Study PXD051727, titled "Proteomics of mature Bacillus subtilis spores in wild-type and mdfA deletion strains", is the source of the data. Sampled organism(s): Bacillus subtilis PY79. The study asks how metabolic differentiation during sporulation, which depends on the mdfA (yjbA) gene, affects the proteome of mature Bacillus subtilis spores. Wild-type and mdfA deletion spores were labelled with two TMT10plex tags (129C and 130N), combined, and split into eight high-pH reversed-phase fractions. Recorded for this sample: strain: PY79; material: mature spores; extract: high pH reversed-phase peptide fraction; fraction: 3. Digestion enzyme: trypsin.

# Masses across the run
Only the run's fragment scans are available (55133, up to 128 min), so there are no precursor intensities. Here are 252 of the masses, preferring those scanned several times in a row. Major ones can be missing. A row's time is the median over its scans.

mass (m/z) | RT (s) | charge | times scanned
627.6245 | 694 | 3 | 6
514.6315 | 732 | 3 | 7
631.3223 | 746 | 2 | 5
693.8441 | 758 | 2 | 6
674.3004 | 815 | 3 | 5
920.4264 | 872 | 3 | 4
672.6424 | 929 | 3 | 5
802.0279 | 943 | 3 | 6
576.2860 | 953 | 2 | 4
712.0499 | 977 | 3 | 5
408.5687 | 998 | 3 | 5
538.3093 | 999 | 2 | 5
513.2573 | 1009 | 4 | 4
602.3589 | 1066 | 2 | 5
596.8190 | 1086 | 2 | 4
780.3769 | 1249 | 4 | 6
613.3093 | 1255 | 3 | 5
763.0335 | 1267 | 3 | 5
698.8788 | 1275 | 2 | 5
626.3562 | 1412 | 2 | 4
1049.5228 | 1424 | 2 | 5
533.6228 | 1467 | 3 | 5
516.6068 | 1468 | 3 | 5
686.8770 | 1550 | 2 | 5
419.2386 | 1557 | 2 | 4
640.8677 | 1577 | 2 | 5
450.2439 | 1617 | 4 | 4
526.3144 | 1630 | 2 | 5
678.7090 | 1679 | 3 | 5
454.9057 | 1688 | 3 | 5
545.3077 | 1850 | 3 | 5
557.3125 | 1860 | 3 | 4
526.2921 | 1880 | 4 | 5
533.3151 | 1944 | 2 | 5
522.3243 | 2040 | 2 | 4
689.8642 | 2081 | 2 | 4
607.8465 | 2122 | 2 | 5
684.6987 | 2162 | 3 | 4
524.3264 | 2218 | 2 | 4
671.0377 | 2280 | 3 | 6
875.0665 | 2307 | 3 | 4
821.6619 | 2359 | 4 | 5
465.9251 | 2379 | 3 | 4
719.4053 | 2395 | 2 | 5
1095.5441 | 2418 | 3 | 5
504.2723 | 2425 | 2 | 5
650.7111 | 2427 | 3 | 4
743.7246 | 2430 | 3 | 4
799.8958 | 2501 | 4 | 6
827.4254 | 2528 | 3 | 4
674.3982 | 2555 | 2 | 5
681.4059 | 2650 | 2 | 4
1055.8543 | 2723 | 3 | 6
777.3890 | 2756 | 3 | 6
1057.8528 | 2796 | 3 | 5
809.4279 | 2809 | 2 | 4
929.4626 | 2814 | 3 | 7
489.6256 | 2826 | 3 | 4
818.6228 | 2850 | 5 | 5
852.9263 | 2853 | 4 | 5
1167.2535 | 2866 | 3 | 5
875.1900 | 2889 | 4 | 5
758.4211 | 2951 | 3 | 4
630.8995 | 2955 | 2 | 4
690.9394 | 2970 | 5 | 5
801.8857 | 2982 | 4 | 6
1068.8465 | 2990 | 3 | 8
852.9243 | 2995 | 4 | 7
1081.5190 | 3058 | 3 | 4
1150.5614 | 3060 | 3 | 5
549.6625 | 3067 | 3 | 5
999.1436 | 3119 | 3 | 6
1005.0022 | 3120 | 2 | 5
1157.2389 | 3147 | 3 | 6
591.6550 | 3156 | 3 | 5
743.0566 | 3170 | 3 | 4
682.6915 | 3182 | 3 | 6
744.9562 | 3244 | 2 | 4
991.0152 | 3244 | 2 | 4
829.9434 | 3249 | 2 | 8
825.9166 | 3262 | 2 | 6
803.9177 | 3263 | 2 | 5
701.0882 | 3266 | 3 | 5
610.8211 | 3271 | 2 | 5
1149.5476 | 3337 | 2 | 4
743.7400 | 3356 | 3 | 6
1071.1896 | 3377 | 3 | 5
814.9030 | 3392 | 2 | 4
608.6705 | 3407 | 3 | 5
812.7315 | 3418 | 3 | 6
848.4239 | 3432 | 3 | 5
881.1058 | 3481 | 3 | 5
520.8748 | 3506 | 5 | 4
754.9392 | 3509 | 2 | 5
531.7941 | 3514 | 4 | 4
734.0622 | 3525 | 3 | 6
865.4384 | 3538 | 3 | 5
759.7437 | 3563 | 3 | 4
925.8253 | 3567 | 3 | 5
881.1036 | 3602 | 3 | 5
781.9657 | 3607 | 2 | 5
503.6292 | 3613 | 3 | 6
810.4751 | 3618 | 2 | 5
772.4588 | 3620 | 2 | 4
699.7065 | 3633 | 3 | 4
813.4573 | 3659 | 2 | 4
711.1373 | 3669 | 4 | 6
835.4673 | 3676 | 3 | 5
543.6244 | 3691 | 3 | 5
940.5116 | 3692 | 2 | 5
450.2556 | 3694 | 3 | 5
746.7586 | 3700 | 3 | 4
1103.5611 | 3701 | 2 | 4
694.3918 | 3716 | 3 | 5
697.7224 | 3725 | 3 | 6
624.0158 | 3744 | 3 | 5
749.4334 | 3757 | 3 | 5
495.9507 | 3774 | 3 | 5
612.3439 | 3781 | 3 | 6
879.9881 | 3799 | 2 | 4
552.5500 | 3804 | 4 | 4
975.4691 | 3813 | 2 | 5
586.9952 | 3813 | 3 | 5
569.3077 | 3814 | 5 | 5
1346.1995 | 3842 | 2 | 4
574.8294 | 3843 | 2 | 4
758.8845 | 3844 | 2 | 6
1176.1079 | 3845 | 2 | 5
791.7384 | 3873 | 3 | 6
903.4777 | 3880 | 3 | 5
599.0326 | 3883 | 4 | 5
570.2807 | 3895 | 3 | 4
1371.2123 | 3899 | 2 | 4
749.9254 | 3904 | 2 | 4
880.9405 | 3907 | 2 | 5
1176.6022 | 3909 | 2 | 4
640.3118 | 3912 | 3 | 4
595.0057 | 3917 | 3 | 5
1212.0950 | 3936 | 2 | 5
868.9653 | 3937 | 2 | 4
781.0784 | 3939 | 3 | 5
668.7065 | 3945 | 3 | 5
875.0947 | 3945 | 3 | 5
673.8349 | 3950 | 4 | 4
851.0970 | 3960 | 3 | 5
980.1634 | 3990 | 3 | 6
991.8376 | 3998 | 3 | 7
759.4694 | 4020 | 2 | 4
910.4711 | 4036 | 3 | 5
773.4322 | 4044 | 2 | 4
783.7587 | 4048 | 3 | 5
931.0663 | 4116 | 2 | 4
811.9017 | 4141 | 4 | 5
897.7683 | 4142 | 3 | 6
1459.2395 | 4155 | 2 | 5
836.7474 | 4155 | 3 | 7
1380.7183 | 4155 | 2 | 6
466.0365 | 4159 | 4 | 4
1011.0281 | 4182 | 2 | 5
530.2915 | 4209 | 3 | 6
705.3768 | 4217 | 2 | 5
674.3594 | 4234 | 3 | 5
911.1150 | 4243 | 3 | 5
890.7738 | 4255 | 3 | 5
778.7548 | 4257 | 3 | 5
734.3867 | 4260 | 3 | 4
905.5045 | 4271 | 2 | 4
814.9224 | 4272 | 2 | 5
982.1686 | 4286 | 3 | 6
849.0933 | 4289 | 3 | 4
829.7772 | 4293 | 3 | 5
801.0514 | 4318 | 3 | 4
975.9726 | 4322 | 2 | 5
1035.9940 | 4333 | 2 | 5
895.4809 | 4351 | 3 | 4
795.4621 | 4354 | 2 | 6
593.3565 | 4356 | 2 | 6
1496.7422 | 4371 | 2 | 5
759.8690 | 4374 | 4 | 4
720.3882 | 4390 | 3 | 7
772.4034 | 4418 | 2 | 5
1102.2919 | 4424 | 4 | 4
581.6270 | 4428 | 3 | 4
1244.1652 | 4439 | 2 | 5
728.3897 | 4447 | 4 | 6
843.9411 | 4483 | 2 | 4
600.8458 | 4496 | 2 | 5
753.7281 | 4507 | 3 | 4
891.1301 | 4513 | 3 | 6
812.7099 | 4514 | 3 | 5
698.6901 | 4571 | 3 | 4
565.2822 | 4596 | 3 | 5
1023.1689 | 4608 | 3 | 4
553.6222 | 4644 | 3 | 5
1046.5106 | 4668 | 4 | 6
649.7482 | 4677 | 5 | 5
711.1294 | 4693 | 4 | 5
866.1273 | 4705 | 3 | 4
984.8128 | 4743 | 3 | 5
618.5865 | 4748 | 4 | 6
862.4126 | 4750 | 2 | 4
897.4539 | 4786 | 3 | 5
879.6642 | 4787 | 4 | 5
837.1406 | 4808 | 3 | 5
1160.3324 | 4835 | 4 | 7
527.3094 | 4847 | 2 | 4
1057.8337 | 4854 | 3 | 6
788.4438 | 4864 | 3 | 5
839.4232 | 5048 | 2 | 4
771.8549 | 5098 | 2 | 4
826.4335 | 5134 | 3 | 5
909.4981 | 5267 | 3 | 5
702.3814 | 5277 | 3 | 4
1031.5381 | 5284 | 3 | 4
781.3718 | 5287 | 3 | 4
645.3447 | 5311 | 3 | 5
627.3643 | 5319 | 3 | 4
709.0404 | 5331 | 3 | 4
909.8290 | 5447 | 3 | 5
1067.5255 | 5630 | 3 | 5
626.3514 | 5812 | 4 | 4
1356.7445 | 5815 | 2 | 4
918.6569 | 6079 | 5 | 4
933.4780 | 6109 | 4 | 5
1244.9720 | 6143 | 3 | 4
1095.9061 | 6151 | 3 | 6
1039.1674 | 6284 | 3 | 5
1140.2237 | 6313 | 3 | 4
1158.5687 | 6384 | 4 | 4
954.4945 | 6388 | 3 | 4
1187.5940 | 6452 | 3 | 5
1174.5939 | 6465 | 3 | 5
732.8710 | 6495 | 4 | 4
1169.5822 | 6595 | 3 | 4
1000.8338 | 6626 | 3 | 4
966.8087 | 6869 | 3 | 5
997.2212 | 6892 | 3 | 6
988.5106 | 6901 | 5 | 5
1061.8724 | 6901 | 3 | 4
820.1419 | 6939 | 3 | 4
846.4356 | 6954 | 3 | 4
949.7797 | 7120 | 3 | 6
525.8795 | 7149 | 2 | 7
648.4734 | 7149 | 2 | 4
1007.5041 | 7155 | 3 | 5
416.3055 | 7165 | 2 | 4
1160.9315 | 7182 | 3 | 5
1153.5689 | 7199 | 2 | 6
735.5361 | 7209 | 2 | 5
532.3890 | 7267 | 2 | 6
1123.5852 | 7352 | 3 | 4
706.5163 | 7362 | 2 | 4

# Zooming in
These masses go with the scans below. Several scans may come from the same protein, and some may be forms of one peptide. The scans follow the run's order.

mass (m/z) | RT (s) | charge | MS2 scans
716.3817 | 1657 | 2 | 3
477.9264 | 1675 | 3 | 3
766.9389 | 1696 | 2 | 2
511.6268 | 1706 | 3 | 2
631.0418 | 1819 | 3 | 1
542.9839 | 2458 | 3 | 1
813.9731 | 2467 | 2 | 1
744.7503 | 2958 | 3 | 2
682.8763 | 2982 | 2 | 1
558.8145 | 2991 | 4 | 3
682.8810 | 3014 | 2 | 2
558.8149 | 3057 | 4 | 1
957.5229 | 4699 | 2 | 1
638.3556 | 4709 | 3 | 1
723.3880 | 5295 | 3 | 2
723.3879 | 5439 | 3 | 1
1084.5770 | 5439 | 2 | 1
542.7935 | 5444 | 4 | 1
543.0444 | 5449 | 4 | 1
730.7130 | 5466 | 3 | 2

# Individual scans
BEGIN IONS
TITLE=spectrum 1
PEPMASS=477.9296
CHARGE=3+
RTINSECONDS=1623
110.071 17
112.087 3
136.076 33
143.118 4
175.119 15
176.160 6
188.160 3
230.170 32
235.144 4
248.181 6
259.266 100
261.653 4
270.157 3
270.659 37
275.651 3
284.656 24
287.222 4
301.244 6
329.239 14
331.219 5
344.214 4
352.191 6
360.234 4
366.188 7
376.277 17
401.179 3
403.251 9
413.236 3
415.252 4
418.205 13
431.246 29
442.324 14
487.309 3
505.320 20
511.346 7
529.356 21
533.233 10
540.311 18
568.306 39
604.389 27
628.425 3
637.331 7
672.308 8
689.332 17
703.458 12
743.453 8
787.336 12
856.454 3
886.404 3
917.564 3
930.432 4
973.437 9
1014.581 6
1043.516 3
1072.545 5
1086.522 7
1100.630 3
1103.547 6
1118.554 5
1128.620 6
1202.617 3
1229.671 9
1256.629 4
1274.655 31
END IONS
Possible sequences:
#1 (tmt)-VLSVDRDNER (prob. 0.99)
Protein: Small ribosomal subunit protein bS1 homolog (ypfD, P38494)
Interpreted peaks: [(112.087, "Imm-R-NH3"), (175.119, "y1"), (230.170, "whole tag"), (301.244, "a1"), (329.239, "b1"), (401.179, "y3-NH3"), (418.205, "y3"), (442.324, "b2"), (511.346, "b3-H2O"), (529.356, "b3"), (533.233, "y4"), (628.425, "b4"), (672.308, "y5-NH3"), (689.332, "y5"), (743.453, "b5"), (787.336, "y6-NH3"), (886.404, "y7-NH3"), (973.437, "y8-NH3"), (1014.581, "b7"), (1086.522, "y9-NH3"), (1100.630, "a8"), (1103.547, "y9"), (1128.620, "b8")]
Likely co-fragmented peptide: (tmt)-GGSHYVVEK(tmt) (3+, m/z 478.61): b2 344.214, y1 376.277, b3 431.246, y2 505.320, b4 568.306, y3 604.389, y4 703.458

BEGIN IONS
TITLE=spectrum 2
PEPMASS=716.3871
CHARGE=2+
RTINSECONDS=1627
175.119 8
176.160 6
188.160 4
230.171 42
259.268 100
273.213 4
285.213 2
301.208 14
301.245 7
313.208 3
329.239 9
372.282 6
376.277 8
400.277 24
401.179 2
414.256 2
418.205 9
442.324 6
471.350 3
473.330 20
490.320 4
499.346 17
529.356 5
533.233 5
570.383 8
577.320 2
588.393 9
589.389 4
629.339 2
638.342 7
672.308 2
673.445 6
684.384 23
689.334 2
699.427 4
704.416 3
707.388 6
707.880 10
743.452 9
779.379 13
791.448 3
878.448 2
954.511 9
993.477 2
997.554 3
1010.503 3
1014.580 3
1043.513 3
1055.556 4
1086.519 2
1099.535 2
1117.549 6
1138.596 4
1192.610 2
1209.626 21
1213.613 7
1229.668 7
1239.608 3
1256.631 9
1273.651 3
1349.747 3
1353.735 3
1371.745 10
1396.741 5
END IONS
Same neutral mass as scan 1, at another charge and at about the same time. Shared peaks include that scan's b2, b3, b5, b7, y1, y3, y4 and y5.
Possible sequences:
#1 (tmt)-VLSVDRDNER (prob. 0.90)
Protein: Small ribosomal subunit protein bS1 homolog (ypfD, P38494)
Interpreted peaks: [(175.119, "y1"), (230.171, "whole tag"), (301.245, "a1"), (329.239, "b1"), (401.179, "y3-NH3"), (418.205, "y3"), (442.324, "b2"), (529.356, "b3"), (533.233, "y4"), (629.339, "b9²⁺"), (672.308, "y5-NH3"), (689.334, "y5"), (707.388, "parent-H2O²⁺"), (707.880, "parent-NH3²⁺"), (743.452, "b5"), (997.554, "b7-NH3"), (1014.580, "b7"), (1086.519, "y9-NH3")]

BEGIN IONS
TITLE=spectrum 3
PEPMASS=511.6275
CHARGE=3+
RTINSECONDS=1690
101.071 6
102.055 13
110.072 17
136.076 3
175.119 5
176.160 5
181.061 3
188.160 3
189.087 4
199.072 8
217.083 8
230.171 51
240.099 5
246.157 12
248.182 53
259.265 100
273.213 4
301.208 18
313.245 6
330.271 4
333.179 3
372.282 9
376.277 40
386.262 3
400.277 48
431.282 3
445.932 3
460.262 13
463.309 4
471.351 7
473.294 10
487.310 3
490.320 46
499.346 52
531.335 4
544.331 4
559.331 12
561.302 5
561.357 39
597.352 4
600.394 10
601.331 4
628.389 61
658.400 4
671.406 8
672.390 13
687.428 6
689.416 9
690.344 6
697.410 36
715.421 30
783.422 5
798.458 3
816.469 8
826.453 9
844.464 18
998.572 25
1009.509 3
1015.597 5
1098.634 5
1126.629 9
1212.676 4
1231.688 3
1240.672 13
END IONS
Possible sequences:
#1 (tmt)-AVVESEQANK(tmt) (prob. 0.99)
Protein: Small ribosomal subunit protein bS1 homolog (ypfD, P38494)
Interpreted peaks: [(101.071, "Imm-Q"), (102.055, "Imm-E"), (189.087, "int. ES-CO"), (199.072, "int. ES-H2O"), (217.083, "int. ES"), (230.171, "whole tag"), (273.213, "a1"), (301.208, "b1"), (372.282, "a2"), (376.277, "y1"), (400.277, "b2"), (471.351, "a3"), (473.294, "y2-NH3"), (490.320, "y2"), (499.346, "b3"), (544.331, "y3-NH3"), (561.357, "y3"), (600.394, "a4"), (628.389, "b4"), (671.406, "y4-H2O"), (672.390, "y4-NH3"), (687.428, "a5"), (689.416, "y4"), (697.410, "b5-H2O"), (715.421, "b5"), (816.469, "a6"), (826.453, "b6-H2O"), (844.464, "b6")]

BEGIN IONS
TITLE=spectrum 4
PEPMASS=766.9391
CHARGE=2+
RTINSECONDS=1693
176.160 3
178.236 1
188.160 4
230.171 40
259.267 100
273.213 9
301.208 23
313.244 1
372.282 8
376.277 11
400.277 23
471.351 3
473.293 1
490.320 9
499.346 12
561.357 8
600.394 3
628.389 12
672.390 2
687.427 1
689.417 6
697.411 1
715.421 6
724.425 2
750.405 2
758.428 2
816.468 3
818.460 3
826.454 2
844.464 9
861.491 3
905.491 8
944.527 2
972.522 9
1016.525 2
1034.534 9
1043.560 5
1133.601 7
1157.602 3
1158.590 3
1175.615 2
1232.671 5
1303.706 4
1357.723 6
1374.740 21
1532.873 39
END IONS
The same neutral mass as scan 3, in a different charge state and at about the same time. Recurring here: that scan's b3, b4, b5, b6, y1, y2, y3 and y4.
Possible sequences:
#1 (tmt)-AVVESEQANK(tmt) (prob. 0.99)
Protein: Small ribosomal subunit protein bS1 homolog (ypfD, P38494)
Interpreted peaks: [(230.171, "whole tag"), (273.213, "a1"), (301.208, "b1"), (372.282, "a2"), (376.277, "y1"), (400.277, "b2"), (471.351, "a3"), (473.293, "y2-NH3"), (490.320, "y2"), (499.346, "b3"), (561.357, "y3"), (600.394, "a4"), (628.389, "b4"), (672.390, "y4-NH3"), (687.427, "a5"), (689.417, "y4"), (697.411, "b5-H2O"), (715.421, "b5"), (758.428, "parent-NH3²⁺"), (816.468, "a6"), (818.460, "y5"), (826.454, "b6-H2O"), (844.464, "b6"), (905.491, "y6"), (944.527, "a7"), (972.522, "b7"), (1016.525, "y7-H2O"), (1034.534, "y7"), (1043.560, "b8"), (1133.601, "y8"), (1157.602, "b9"), (1232.671, "y9"), (1532.873, "parent")]

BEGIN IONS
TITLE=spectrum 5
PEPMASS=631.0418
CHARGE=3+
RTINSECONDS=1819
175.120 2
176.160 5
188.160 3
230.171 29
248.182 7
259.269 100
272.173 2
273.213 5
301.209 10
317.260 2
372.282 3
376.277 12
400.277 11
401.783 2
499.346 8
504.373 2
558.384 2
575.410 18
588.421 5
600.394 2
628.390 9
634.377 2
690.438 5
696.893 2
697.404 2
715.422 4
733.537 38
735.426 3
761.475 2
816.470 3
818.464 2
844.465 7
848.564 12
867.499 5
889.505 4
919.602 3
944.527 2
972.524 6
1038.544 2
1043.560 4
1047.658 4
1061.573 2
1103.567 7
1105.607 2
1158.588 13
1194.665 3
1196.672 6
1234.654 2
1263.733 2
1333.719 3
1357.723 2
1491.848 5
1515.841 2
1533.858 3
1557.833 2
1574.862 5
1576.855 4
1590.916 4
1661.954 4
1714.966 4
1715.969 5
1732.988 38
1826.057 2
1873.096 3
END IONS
Relative to scan 4, the neutral mass is about 358.24 Da heavier. The peaks in common include that scan's b2, b3, b4, b5, b6, b7, b8 and y1. Moved by the same mass: scan 4's b9 to 1515.841 (b10 here), y2 to 848.564 (y3 here), y3 to 919.602 (y4 here), y4 to 1047.658 (y5 here), y6 to 1263.733 (y7 here).
Possible sequences:
#1 (tmt)-AVVESEQAN(deam)K(tmt)K(tmt) (prob. 0.99)
Protein: Small ribosomal subunit protein bS1 homolog (ypfD, P38494)
Interpreted peaks: [(230.171, "whole tag"), (273.213, "a1"), (301.209, "b1"), (372.282, "a2"), (376.277, "y1"), (400.277, "b2"), (499.346, "b3"), (600.394, "a4"), (628.390, "b4"), (696.893, "y8²⁺"), (697.404, "b5-H2O"), (715.422, "b5"), (733.537, "y2"), (816.470, "a6"), (844.465, "b6"), (848.564, "y3"), (919.602, "y4"), (944.527, "a7"), (972.524, "b7"), (1043.560, "b8"), (1047.658, "y5"), (1158.588, "b9"), (1263.733, "y7"), (1491.848, "y9"), (1515.841, "b10"), (1590.916, "y10")]

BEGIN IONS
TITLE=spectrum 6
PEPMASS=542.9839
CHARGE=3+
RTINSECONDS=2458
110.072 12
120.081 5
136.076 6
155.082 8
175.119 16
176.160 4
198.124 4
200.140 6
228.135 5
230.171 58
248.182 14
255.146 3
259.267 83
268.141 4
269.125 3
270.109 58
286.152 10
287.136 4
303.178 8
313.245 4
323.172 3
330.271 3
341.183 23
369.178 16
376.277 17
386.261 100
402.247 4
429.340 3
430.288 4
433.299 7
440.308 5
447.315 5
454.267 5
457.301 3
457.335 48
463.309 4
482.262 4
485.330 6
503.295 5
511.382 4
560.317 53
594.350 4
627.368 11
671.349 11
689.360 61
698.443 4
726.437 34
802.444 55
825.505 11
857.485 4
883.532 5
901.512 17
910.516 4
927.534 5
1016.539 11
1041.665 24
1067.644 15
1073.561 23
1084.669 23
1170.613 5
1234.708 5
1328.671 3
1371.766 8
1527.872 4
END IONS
Possible sequences:
#1 VK(tmt)PGDVLEGTVQR (prob. 0.99)
Protein: Small ribosomal subunit protein bS1 homolog (ypfD, P38494)
Interpreted peaks: [(155.082, "int. PG"), (175.119, "y1"), (200.140, "int. VQ-CO"), (228.135, "int. VQ"), (230.171, "whole tag"), (270.109, "int. PGD"), (286.152, "y2-NH3"), (303.178, "y2"), (369.178, "int. PGDV"), (402.247, "y3"), (429.340, "a2"), (440.308, "b2-NH3"), (457.335, "b2"), (482.262, "int. PGDVL"), (503.295, "y4"), (560.317, "y5"), (627.368, "int. K(tmt)PGD"), (671.349, "y6-H2O"), (689.360, "y6"), (698.443, "a5"), (726.437, "b5"), (802.444, "y7"), (825.505, "b6"), (901.512, "y8"), (1016.539, "y9"), (1073.561, "y10"), (1170.613, "y11"), (1527.872, "y12")]

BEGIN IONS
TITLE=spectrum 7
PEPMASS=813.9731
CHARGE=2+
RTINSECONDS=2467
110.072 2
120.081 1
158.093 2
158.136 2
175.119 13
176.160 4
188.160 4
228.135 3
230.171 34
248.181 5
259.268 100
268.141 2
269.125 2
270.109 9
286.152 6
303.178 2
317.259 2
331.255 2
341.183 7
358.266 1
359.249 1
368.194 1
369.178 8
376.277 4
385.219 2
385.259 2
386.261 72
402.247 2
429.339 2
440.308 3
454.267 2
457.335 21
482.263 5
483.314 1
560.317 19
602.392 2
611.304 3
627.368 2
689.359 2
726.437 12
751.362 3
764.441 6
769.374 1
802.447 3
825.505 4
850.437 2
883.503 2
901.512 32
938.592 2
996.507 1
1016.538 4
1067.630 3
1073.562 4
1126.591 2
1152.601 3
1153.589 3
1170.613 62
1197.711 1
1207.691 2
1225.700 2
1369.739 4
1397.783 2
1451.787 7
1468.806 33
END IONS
Same neutral mass as scan 6, at another charge and at about the same time. Shared peaks include that scan's y3, y5, y6, y7, y8, y9, y10 and y11.
Possible sequences:
#1 VK(tmt)PGDVLEGTVQR (prob. 0.99)
Protein: Small ribosomal subunit protein bS1 homolog (ypfD, P38494)
Interpreted peaks: [(158.093, "y1-NH3"), (175.119, "y1"), (230.171, "whole tag"), (270.109, "int. PGD"), (286.152, "y2-NH3"), (303.178, "y2"), (369.178, "int. PGDV"), (385.219, "y3-NH3"), (402.247, "y3"), (429.339, "a2"), (440.308, "b2-NH3"), (457.335, "b2"), (482.263, "int. PGDVL"), (560.317, "y5"), (611.304, "int. PGDVLE"), (627.368, "int. K(tmt)PGD"), (689.359, "y6"), (726.437, "b5"), (764.441, "y12²⁺"), (802.447, "y7"), (825.505, "b6"), (883.503, "y8-H2O"), (901.512, "y8"), (938.592, "b7"), (1016.538, "y9"), (1067.630, "b8"), (1073.562, "y10"), (1152.601, "y11-H2O"), (1153.589, "y11-NH3"), (1170.613, "y11"), (1197.711, "a10"), (1207.691, "b10-H2O"), (1225.700, "b10")]

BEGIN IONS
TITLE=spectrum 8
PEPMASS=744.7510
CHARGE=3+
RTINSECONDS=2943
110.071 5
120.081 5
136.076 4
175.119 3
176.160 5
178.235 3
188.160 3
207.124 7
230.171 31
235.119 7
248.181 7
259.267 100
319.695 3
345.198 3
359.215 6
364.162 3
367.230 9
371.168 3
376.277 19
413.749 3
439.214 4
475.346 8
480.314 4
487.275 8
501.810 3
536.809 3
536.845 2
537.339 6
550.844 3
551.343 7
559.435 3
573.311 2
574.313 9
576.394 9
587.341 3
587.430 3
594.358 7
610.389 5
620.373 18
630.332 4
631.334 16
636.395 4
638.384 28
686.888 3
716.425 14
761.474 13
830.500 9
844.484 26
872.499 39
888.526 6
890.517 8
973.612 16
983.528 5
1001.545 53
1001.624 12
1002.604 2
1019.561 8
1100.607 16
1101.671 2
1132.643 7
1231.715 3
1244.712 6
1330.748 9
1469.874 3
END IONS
Possible sequences:
#1 (tmt)-HIGTPHEVLEEGQTVK(tmt) (prob. 0.99)
Protein: Small ribosomal subunit protein bS1 homolog (ypfD, P38494)
Interpreted peaks: [(110.071, "Imm-H"), (207.124, "int. PH-CO"), (230.171, "whole tag"), (235.119, "int. PH"), (319.695, "b4²⁺"), (359.215, "b5-H2O²⁺"), (364.162, "int. PHE"), (367.230, "b1"), (376.277, "y1"), (475.346, "y2"), (480.314, "b2"), (537.339, "b3"), (576.394, "y3"), (610.389, "a4"), (620.373, "b4-H2O"), (638.384, "b4"), (761.474, "y5"), (872.499, "b6"), (890.517, "y6"), (983.528, "b7-H2O"), (1001.545, "b7"), (1019.561, "y7"), (1100.607, "b8"), (1132.643, "y8"), (1231.715, "y9")]

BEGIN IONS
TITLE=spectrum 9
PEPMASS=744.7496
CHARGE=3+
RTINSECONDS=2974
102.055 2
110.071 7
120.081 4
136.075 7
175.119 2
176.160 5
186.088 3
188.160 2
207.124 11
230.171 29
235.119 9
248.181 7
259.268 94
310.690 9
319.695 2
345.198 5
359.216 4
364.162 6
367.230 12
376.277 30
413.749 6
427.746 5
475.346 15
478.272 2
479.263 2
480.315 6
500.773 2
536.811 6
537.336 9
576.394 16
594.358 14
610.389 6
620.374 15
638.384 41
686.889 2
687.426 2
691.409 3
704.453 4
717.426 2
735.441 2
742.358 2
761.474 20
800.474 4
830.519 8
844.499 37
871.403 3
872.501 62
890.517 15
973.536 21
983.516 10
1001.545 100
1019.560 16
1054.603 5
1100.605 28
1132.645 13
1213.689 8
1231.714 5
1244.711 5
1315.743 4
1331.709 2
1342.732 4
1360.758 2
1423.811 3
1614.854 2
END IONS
Same precursor as scan 8. Shared peaks include that scan's y1, y2, y3, y5, y6, y7, y8 and y9.
Possible sequences:
#1 (tmt)-HIGTPHEVLEEGQTVK(tmt) (prob. 0.99)
Protein: Small ribosomal subunit protein bS1 homolog (ypfD, P38494)
Interpreted peaks: [(102.055, "Imm-E"), (110.071, "Imm-H"), (186.088, "int. GQ"), (207.124, "int. PH-CO"), (230.171, "whole tag"), (235.119, "int. PH"), (310.690, "b4-H2O²⁺"), (319.695, "b4²⁺"), (359.216, "b5-H2O²⁺"), (364.162, "int. PHE"), (367.230, "b1"), (376.277, "y1"), (427.746, "b6-H2O²⁺"), (475.346, "y2"), (479.263, "int. HEVL"), (480.315, "b2"), (537.336, "b3"), (576.394, "y3"), (610.389, "a4"), (620.374, "b4-H2O"), (638.384, "b4"), (687.426, "y4-NH3"), (704.453, "y4"), (717.426, "b5-H2O"), (735.441, "b5"), (761.474, "y5"), (844.499, "a6"), (872.501, "b6"), (890.517, "y6"), (1001.545, "b7"), (1019.560, "y7"), (1100.605, "b8"), (1132.645, "y8"), (1213.689, "b9"), (1231.714, "y9"), (1342.732, "b10"), (1360.758, "y10")]

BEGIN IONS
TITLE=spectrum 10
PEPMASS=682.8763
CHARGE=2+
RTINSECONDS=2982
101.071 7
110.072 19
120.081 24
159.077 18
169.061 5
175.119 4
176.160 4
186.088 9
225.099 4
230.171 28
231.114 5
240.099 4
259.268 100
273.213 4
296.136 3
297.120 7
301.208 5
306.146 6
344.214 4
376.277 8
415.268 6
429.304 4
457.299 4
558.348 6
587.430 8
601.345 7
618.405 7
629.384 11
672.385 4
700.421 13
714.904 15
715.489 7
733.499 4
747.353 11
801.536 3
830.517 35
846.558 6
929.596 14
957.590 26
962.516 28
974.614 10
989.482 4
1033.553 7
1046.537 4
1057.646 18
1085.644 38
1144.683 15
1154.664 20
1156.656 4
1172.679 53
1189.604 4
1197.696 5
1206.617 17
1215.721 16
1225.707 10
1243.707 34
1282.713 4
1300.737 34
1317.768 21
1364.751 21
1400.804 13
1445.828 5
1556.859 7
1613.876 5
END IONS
Possible sequences: no reliable match

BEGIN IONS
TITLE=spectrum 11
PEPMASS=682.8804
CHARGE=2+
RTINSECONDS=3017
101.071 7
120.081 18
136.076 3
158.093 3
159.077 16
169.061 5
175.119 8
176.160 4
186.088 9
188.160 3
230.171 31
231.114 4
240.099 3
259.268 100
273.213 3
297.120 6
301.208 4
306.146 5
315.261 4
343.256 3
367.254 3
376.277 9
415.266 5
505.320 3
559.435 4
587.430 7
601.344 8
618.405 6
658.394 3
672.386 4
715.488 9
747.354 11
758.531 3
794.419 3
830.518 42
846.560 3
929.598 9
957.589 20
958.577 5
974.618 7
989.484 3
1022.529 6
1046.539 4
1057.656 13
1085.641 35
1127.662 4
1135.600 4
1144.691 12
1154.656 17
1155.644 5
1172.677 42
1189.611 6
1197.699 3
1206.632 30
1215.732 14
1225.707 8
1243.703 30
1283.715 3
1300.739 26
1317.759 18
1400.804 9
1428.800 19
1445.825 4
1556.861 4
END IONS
Possible sequences:
#1 (tmt)-AW(ox)EDLEK(tmt) (prob. 0.40)
Protein: Small ribosomal subunit protein bS1 homolog (ypfD, P38494), if the peptide is right
Interpreted peaks: [(230.171, "whole tag"), (273.213, "a1"), (301.208, "b1"), (376.277, "y1"), (505.320, "y2"), (618.405, "y3"), (747.354, "b4"), (989.484, "b6"), (1046.539, "y6-H2O")]

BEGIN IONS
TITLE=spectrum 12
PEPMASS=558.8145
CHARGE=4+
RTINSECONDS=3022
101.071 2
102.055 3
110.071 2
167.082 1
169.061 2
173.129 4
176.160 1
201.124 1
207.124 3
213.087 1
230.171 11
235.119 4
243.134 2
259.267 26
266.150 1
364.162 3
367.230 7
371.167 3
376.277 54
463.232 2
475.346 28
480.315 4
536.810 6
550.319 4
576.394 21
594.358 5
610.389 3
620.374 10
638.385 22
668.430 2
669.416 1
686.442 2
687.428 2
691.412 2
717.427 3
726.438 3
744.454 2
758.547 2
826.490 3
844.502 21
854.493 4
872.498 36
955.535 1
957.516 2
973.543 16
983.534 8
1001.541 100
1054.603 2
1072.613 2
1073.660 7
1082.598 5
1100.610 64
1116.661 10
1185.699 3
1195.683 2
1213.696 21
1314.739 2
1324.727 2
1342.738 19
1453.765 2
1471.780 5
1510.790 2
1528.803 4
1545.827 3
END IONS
The same neutral mass as scan 9, at another charge. Recurring here: that scan's b6, b7, b8, b9, b10, y1, y2 and y3.
Possible sequences:
#1 (tmt)-HIGTPHEVLEEGQTVK(tmt) (prob. 0.99)
Protein: Small ribosomal subunit protein bS1 homolog (ypfD, P38494)
Interpreted peaks: [(101.071, "Imm-Q"), (102.055, "Imm-E"), (110.071, "Imm-H"), (173.129, "int. TV-CO"), (201.124, "int. TV"), (207.124, "int. PH-CO"), (230.171, "whole tag"), (235.119, "int. PH"), (243.134, "int. LE"), (364.162, "int. PHE"), (367.230, "b1"), (376.277, "y1"), (463.232, "int. PHEV"), (475.346, "y2"), (480.315, "b2"), (576.394, "y3"), (610.389, "a4"), (620.374, "b4-H2O"), (638.385, "b4"), (686.442, "y4-H2O"), (687.428, "y4-NH3"), (717.427, "b5-H2O"), (744.454, "y5-NH3"), (844.502, "a6"), (854.493, "b6-H2O"), (872.498, "b6"), (973.543, "a7"), (983.534, "b7-H2O"), (1001.541, "b7"), (1072.613, "a8"), (1082.598, "b8-H2O"), (1100.610, "b8"), (1185.699, "a9"), (1195.683, "b9-H2O"), (1213.696, "b9"), (1314.739, "a10"), (1324.727, "b10-H2O"), (1342.738, "b10"), (1453.765, "b11-H2O"), (1471.780, "b11"), (1510.790, "b12-H2O"), (1528.803, "b12")]

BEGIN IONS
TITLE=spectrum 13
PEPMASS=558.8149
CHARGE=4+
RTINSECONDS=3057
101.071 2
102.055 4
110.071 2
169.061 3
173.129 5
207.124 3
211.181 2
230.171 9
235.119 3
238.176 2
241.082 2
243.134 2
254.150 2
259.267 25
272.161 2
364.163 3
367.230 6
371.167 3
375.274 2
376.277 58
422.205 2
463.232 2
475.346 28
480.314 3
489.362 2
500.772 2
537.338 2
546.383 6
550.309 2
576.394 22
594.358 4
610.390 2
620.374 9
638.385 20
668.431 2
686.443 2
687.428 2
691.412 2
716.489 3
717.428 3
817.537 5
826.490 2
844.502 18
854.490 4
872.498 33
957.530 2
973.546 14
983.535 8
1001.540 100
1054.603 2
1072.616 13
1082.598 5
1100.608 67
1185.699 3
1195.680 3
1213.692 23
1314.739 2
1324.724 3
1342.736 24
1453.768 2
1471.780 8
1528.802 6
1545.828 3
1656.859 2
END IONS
The same neutral mass as scan 8, in a different charge state, but 2 min later. The peaks in common include scan 8's b3, b4, b6, b7, b8, y1, y2 and y3.
Possible sequences:
#1 (tmt)-HIGTPHEVLEEGQTVK(tmt) (prob. 0.99)
Protein: Small ribosomal subunit protein bS1 homolog (ypfD, P38494)
Interpreted peaks: [(101.071, "Imm-Q"), (102.055, "Imm-E"), (110.071, "Imm-H"), (207.124, "int. PH-CO"), (230.171, "whole tag"), (235.119, "int. PH"), (238.176, "y2²⁺"), (243.134, "int. LE"), (254.150, "int. IGT-H2O"), (272.161, "int. IGT"), (364.163, "int. PHE"), (367.230, "b1"), (376.277, "y1"), (463.232, "int. PHEV"), (475.346, "y2"), (480.314, "b2"), (537.338, "b3"), (576.394, "y3"), (610.390, "a4"), (620.374, "b4-H2O"), (638.385, "b4"), (686.443, "y4-H2O"), (687.428, "y4-NH3"), (717.428, "b5-H2O"), (844.502, "a6"), (854.490, "b6-H2O"), (872.498, "b6"), (973.546, "a7"), (983.535, "b7-H2O"), (1001.540, "b7"), (1072.616, "a8"), (1082.598, "b8-H2O"), (1100.608, "b8"), (1185.699, "a9"), (1195.680, "b9-H2O"), (1213.692, "b9"), (1314.739, "a10"), (1324.724, "b10-H2O"), (1342.736, "b10"), (1453.768, "b11-H2O"), (1471.780, "b11"), (1528.802, "b12"), (1656.859, "b13")]

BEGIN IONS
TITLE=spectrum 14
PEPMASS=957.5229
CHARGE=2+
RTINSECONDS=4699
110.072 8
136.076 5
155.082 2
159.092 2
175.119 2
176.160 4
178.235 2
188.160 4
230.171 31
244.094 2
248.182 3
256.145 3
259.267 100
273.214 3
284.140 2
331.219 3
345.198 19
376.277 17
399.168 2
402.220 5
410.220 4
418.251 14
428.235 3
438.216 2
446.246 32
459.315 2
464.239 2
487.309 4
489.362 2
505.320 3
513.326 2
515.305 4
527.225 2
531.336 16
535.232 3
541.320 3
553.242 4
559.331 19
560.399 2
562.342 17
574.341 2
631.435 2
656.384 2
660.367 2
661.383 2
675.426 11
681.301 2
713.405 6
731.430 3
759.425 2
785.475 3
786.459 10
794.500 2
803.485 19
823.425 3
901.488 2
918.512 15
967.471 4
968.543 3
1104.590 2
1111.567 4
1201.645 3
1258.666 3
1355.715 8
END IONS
Possible sequences:
#1 (tmt)-DTLPGPWN(deam)QIGEK(tmt) (prob. 0.99)
Protein: Small ribosomal subunit protein bS1 homolog (ypfD, P38494)
Interpreted peaks: [(155.082, "int. PG"), (159.092, "Imm-W"), (230.171, "whole tag"), (244.094, "int. N(deam)Q"), (256.145, "int. PW-CO"), (284.140, "int. PW"), (345.198, "b1"), (376.277, "y1"), (399.168, "int. PWN(deam)"), (418.251, "a2"), (428.235, "b2-H2O"), (438.216, "int. PGPW"), (446.246, "b2"), (487.309, "y2-H2O"), (505.320, "y2"), (527.225, "int. PWN(deam)Q"), (531.336, "a3"), (541.320, "b3-H2O"), (553.242, "int. PGPWN(deam)"), (559.331, "b3"), (562.342, "y3"), (656.384, "b4"), (675.426, "y4"), (681.301, "int. PGPWN(deam)Q"), (713.405, "b5"), (785.475, "y5-H2O"), (786.459, "y5-NH3"), (803.485, "y5"), (901.488, "y6-NH3"), (918.512, "y6"), (1104.590, "y7"), (1111.567, "b8"), (1201.645, "y8"), (1258.666, "y9"), (1355.715, "y10")]

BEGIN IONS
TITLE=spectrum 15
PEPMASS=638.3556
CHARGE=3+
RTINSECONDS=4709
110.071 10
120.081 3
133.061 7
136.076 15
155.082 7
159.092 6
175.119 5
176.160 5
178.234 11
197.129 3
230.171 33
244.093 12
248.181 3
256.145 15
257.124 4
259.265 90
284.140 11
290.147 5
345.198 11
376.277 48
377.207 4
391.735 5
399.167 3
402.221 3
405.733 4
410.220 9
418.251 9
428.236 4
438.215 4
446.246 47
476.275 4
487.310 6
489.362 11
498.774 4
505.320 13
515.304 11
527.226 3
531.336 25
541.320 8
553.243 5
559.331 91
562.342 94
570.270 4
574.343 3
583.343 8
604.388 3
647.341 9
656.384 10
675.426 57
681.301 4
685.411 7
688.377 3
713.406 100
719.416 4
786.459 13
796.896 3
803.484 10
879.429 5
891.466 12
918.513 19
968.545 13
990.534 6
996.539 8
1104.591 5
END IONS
Compared with scan 14, this peptide measures about 0.99 Da lighter. Shared peaks include scan 14's b3, b4, b5, y1, y2, y3, y4 and y5.
Possible sequences:
#1 (tmt)-DTLPGPWNQIGEK(tmt) (prob. 0.99)
Protein: Small ribosomal subunit protein bS1 homolog (ypfD, P38494)
Interpreted peaks: [(155.082, "int. PG"), (159.092, "Imm-W"), (230.171, "whole tag"), (256.145, "int. PW-CO"), (284.140, "int. PW"), (345.198, "b1"), (376.277, "y1"), (418.251, "a2"), (428.236, "b2-H2O"), (438.215, "int. PGPW"), (446.246, "b2"), (487.310, "y2-H2O"), (505.320, "y2"), (531.336, "a3"), (541.320, "b3-H2O"), (559.331, "b3"), (562.342, "y3"), (656.384, "b4"), (675.426, "y4"), (685.411, "a5"), (713.406, "b5"), (786.459, "y5-NH3"), (803.484, "y5"), (968.545, "a7"), (996.539, "b7")]

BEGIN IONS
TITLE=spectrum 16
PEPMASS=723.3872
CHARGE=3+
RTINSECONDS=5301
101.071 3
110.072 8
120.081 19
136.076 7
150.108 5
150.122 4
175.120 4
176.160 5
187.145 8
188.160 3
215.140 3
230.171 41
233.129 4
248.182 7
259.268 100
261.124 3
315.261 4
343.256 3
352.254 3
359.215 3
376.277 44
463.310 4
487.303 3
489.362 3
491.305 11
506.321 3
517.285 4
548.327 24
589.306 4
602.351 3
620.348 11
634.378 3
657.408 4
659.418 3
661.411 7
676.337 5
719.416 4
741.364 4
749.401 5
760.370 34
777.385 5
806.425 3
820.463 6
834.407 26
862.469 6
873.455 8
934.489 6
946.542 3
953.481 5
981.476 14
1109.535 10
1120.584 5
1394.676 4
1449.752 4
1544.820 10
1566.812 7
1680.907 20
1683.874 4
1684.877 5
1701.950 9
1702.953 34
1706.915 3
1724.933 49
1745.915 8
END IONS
Possible sequences:
#1 (tmt)-EETSTGFQLGDLIGDK(tmt) (prob. 0.99)
Protein: Small ribosomal subunit protein bS1 homolog (ypfD, P38494)
Interpreted peaks: [(101.071, "Imm-Q"), (120.081, "Imm-F"), (230.171, "whole tag"), (359.215, "b1"), (376.277, "y1"), (491.305, "y2"), (548.327, "y3"), (589.306, "b3"), (661.411, "y4"), (676.337, "b4"), (777.385, "b5"), (834.407, "b6"), (946.542, "y7"), (953.481, "a7"), (981.476, "b7"), (1109.535, "b8"), (1394.676, "b11"), (1680.907, "y14")]

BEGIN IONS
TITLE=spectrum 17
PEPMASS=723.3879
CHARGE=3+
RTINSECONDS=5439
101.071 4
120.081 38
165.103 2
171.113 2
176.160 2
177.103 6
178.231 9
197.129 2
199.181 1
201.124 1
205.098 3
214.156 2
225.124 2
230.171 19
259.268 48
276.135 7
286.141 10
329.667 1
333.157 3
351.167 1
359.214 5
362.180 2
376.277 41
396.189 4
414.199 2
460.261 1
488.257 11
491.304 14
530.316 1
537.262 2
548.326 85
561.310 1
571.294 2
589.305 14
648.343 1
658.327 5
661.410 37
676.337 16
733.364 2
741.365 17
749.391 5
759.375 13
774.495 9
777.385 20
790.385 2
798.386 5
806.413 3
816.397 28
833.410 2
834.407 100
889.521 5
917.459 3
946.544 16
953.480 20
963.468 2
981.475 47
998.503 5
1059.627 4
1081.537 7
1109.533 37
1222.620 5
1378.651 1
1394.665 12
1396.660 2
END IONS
Same precursor as scan 16, but 2 min later. Shared peaks include scan 16's b7, b8, b11, y1, y2, y3, y4 and y7.
Possible sequences:
#1 (tmt)-EETSTGFQLGDLIGDK(tmt) (prob. 0.99)
Protein: Small ribosomal subunit protein bS1 homolog (ypfD, P38494)
Interpreted peaks: [(101.071, "Imm-Q"), (120.081, "Imm-F"), (171.113, "int. LG"), (177.103, "int. GF-CO"), (205.098, "int. GF"), (230.171, "whole tag"), (276.135, "int. FQ"), (286.141, "int. LGD"), (333.157, "int. GFQ"), (359.214, "b1"), (376.277, "y1"), (414.199, "int. QLGD"), (460.261, "a2"), (488.257, "b2"), (491.304, "y2"), (530.316, "y8²⁺"), (548.326, "y3"), (561.310, "a3"), (571.294, "b3-H2O"), (589.305, "b3"), (648.343, "a4"), (658.327, "b4-H2O"), (661.410, "y4"), (676.337, "b4"), (749.391, "a5"), (759.375, "b5-H2O"), (774.495, "y5"), (777.385, "b5"), (806.413, "a6"), (816.397, "b6-H2O"), (834.407, "b6"), (889.521, "y6"), (946.544, "y7"), (953.480, "a7"), (963.468, "b7-H2O"), (981.475, "b7"), (1059.627, "y8"), (1081.537, "a8"), (1109.533, "b8"), (1222.620, "b9"), (1394.665, "b11")]

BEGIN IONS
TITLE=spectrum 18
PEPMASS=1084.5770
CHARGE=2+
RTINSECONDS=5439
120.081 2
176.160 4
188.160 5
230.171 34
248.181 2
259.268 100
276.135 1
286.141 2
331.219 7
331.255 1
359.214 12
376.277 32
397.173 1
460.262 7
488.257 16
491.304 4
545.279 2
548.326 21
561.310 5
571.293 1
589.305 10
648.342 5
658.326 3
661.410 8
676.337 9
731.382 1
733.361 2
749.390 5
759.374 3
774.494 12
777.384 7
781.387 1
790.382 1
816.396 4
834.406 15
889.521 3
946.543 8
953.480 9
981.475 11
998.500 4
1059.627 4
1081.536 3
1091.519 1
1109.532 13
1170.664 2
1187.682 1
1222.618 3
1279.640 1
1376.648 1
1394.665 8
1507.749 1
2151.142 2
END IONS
The same neutral mass as scan 16, in a different charge state, but 2 min later. Shared peaks include scan 16's b7, b8, b11, y1, y2, y3, y4 and y7.
Possible sequences:
#1 (tmt)-EETSTGFQLGDLIGDK(tmt) (prob. 0.99)
Protein: Small ribosomal subunit protein bS1 homolog (ypfD, P38494)
Interpreted peaks: [(120.081, "Imm-F"), (230.171, "whole tag"), (276.135, "int. FQ"), (286.141, "int. LGD"), (331.219, "a1"), (359.214, "b1"), (376.277, "y1"), (460.262, "a2"), (488.257, "b2"), (491.304, "y2"), (548.326, "y3"), (561.310, "a3"), (571.293, "b3-H2O"), (589.305, "b3"), (648.342, "a4"), (658.326, "b4-H2O"), (661.410, "y4"), (676.337, "b4"), (749.390, "a5"), (759.374, "b5-H2O"), (774.494, "y5"), (777.384, "b5"), (816.396, "b6-H2O"), (834.406, "b6"), (889.521, "y6"), (946.543, "y7"), (953.480, "a7"), (981.475, "b7"), (1059.627, "y8"), (1081.536, "a8"), (1091.519, "b8-H2O"), (1109.532, "b8"), (1170.664, "y9-NH3"), (1187.682, "y9"), (1222.618, "b9"), (1279.640, "b10"), (1376.648, "b11-H2O"), (1394.665, "b11"), (1507.749, "b12")]

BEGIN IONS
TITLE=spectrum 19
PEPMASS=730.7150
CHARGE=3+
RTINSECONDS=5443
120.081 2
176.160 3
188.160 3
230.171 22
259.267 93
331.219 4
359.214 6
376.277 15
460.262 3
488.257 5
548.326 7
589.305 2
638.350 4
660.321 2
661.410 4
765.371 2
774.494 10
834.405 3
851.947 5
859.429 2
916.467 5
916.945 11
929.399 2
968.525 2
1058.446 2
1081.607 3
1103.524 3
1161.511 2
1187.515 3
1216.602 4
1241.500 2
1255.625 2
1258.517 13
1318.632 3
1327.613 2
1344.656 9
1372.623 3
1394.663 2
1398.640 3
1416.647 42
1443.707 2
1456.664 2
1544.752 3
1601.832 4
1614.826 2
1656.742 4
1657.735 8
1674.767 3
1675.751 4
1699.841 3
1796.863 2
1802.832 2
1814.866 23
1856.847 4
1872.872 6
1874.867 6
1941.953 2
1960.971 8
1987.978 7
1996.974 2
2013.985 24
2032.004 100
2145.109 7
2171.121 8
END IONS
Against scan 17, this peptide measures about 21.98 Da heavier. The peaks in common include that scan's b1, b2, b3, b6, y1, y3, y4 and y5. Shifted by that mass: that scan's b11 to 1416.647, y7 to 968.525, y8 to 1081.607.
Possible sequences:
#1 (tmt)-EETSTGFQLGDLIGDK(tmt) and a sodium ion in place of a proton (+21.982 Da), position not fixed by the fragments (prob. 0.90)
Protein: Small ribosomal subunit protein bS1 homolog (ypfD, P38494)
Interpreted peaks: [(120.081, "Imm-F"), (230.171, "whole tag"), (331.219, "a1"), (359.214, "b1"), (376.277, "y1"), (460.262, "a2"), (488.257, "b2"), (548.326, "y3"), (589.305, "b3"), (661.410, "y4"), (774.494, "y5"), (834.405, "b6"), (851.947, "y14²⁺"), (916.467, "y15²⁺"), (968.525, "y7"), (1081.607, "y8"), (1398.640, "b11-H2O"), (1416.647, "b11"), (1601.832, "y13"), (1699.841, "b14"), (1796.863, "b15-H2O"), (1814.866, "b15")]

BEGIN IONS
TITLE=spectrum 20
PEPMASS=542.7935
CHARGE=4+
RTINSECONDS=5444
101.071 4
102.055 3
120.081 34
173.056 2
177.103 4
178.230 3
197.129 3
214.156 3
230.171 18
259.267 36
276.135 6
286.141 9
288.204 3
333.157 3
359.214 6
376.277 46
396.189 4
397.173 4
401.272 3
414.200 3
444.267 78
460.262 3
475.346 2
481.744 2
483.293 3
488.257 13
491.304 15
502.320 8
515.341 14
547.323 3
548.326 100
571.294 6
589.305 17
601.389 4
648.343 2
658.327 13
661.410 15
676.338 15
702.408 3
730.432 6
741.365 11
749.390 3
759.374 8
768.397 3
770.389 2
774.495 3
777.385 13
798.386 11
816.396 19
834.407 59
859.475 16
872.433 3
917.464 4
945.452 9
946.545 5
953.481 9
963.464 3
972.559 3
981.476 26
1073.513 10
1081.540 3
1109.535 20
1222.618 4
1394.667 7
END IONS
Same neutral mass as scan 17, in a different charge state and at about the same time. The peaks in common include scan 17's b9, b11, y1, y2, y3, y4, y5 and y7.
Possible sequences:
#1 (tmt)-EETSTGFQLGDLIGDK(tmt) (prob. 0.99)
Protein: Small ribosomal subunit protein bS1 homolog (ypfD, P38494)
Interpreted peaks: [(101.071, "Imm-Q"), (102.055, "Imm-E"), (120.081, "Imm-F"), (173.056, "int. GD"), (230.171, "whole tag"), (276.135, "int. FQ"), (286.141, "int. LGD"), (333.157, "int. GFQ"), (359.214, "b1"), (376.277, "y1"), (414.200, "int. QLGD"), (460.262, "a2"), (488.257, "b2"), (491.304, "y2"), (548.326, "y3"), (571.294, "b3-H2O"), (589.305, "b3"), (648.343, "a4"), (658.327, "b4-H2O"), (661.410, "y4"), (676.338, "b4"), (749.390, "a5"), (759.374, "b5-H2O"), (774.495, "y5"), (777.385, "b5"), (816.396, "b6-H2O"), (834.407, "b6"), (946.545, "y7"), (953.481, "a7"), (963.464, "b7-H2O"), (981.476, "b7"), (1081.540, "a8"), (1109.535, "b8"), (1222.618, "b9"), (1394.667, "b11")]

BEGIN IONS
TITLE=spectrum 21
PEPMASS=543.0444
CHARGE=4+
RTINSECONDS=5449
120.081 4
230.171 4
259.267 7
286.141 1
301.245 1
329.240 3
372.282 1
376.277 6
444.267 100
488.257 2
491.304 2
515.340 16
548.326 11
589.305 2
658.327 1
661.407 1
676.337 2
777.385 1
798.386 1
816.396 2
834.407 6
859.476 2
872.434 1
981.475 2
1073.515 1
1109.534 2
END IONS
Possible sequences:
#1 (tmt)-EETSTGFQLGDLIGDK(tmt) picked at isotope +1 (prob. 0.99)
Protein: Small ribosomal subunit protein bS1 homolog (ypfD, P38494)
Interpreted peaks: [(120.081, "Imm-F"), (230.171, "whole tag"), (286.141, "int. LGD"), (376.277, "y1"), (488.257, "b2"), (491.304, "y2"), (548.326, "y3"), (589.305, "b3"), (658.327, "b4-H2O"), (661.407, "y4"), (676.337, "b4"), (777.385, "b5"), (816.396, "b6-H2O"), (834.407, "b6"), (981.475, "b7"), (1109.534, "b8")]

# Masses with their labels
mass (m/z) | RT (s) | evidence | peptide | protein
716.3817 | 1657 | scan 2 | (tmt)-VLSVDRDNER | ypfD
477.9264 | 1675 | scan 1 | (tmt)-VLSVDRDNER | ypfD
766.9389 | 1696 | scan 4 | (tmt)-AVVESEQANK(tmt) | ypfD
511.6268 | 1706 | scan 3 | (tmt)-AVVESEQANK(tmt) | ypfD
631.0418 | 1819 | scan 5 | (tmt)-AVVESEQAN(deam)K(tmt)K(tmt) | ypfD
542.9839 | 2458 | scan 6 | VK(tmt)PGDVLEGTVQR | ypfD
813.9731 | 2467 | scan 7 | VK(tmt)PGDVLEGTVQR | ypfD
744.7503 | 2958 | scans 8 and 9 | (tmt)-HIGTPHEVLEEGQTVK(tmt) | ypfD
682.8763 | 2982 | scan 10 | unknown | -
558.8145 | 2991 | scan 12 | (tmt)-HIGTPHEVLEEGQTVK(tmt) | ypfD
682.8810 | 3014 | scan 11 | (tmt)-AW(ox)EDLEK(tmt) (only a guess) | ypfD, if the peptide is right
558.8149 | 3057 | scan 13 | (tmt)-HIGTPHEVLEEGQTVK(tmt) | ypfD
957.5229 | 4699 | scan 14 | (tmt)-DTLPGPWN(deam)QIGEK(tmt) | ypfD
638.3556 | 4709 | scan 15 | (tmt)-DTLPGPWNQIGEK(tmt) | ypfD
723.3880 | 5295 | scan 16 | (tmt)-EETSTGFQLGDLIGDK(tmt) | ypfD
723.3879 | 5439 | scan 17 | (tmt)-EETSTGFQLGDLIGDK(tmt) | ypfD
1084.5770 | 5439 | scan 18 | (tmt)-EETSTGFQLGDLIGDK(tmt) | ypfD
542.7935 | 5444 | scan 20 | (tmt)-EETSTGFQLGDLIGDK(tmt) | ypfD
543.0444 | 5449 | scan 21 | (tmt)-EETSTGFQLGDLIGDK(tmt) picked at isotope +1 | ypfD
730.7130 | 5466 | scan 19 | (tmt)-EETSTGFQLGDLIGDK(tmt) with a sodium ion in place of a proton (+21.982 Da); the site is not settled | ypfD

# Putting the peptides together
- Scans 1, 2, 3, 4, 5, 6, 7, 8, 9, 12, 13, 14, 15, 16, 17, 18, 19, 20 and 21: 7 peptides of Small ribosomal subunit protein bS1 homolog (ypfD, P38494). These scans cover residues 168-178, 241-250, 257-282, 309-324 and 362-377 of its 382 residues. Scan 11 may belong here too.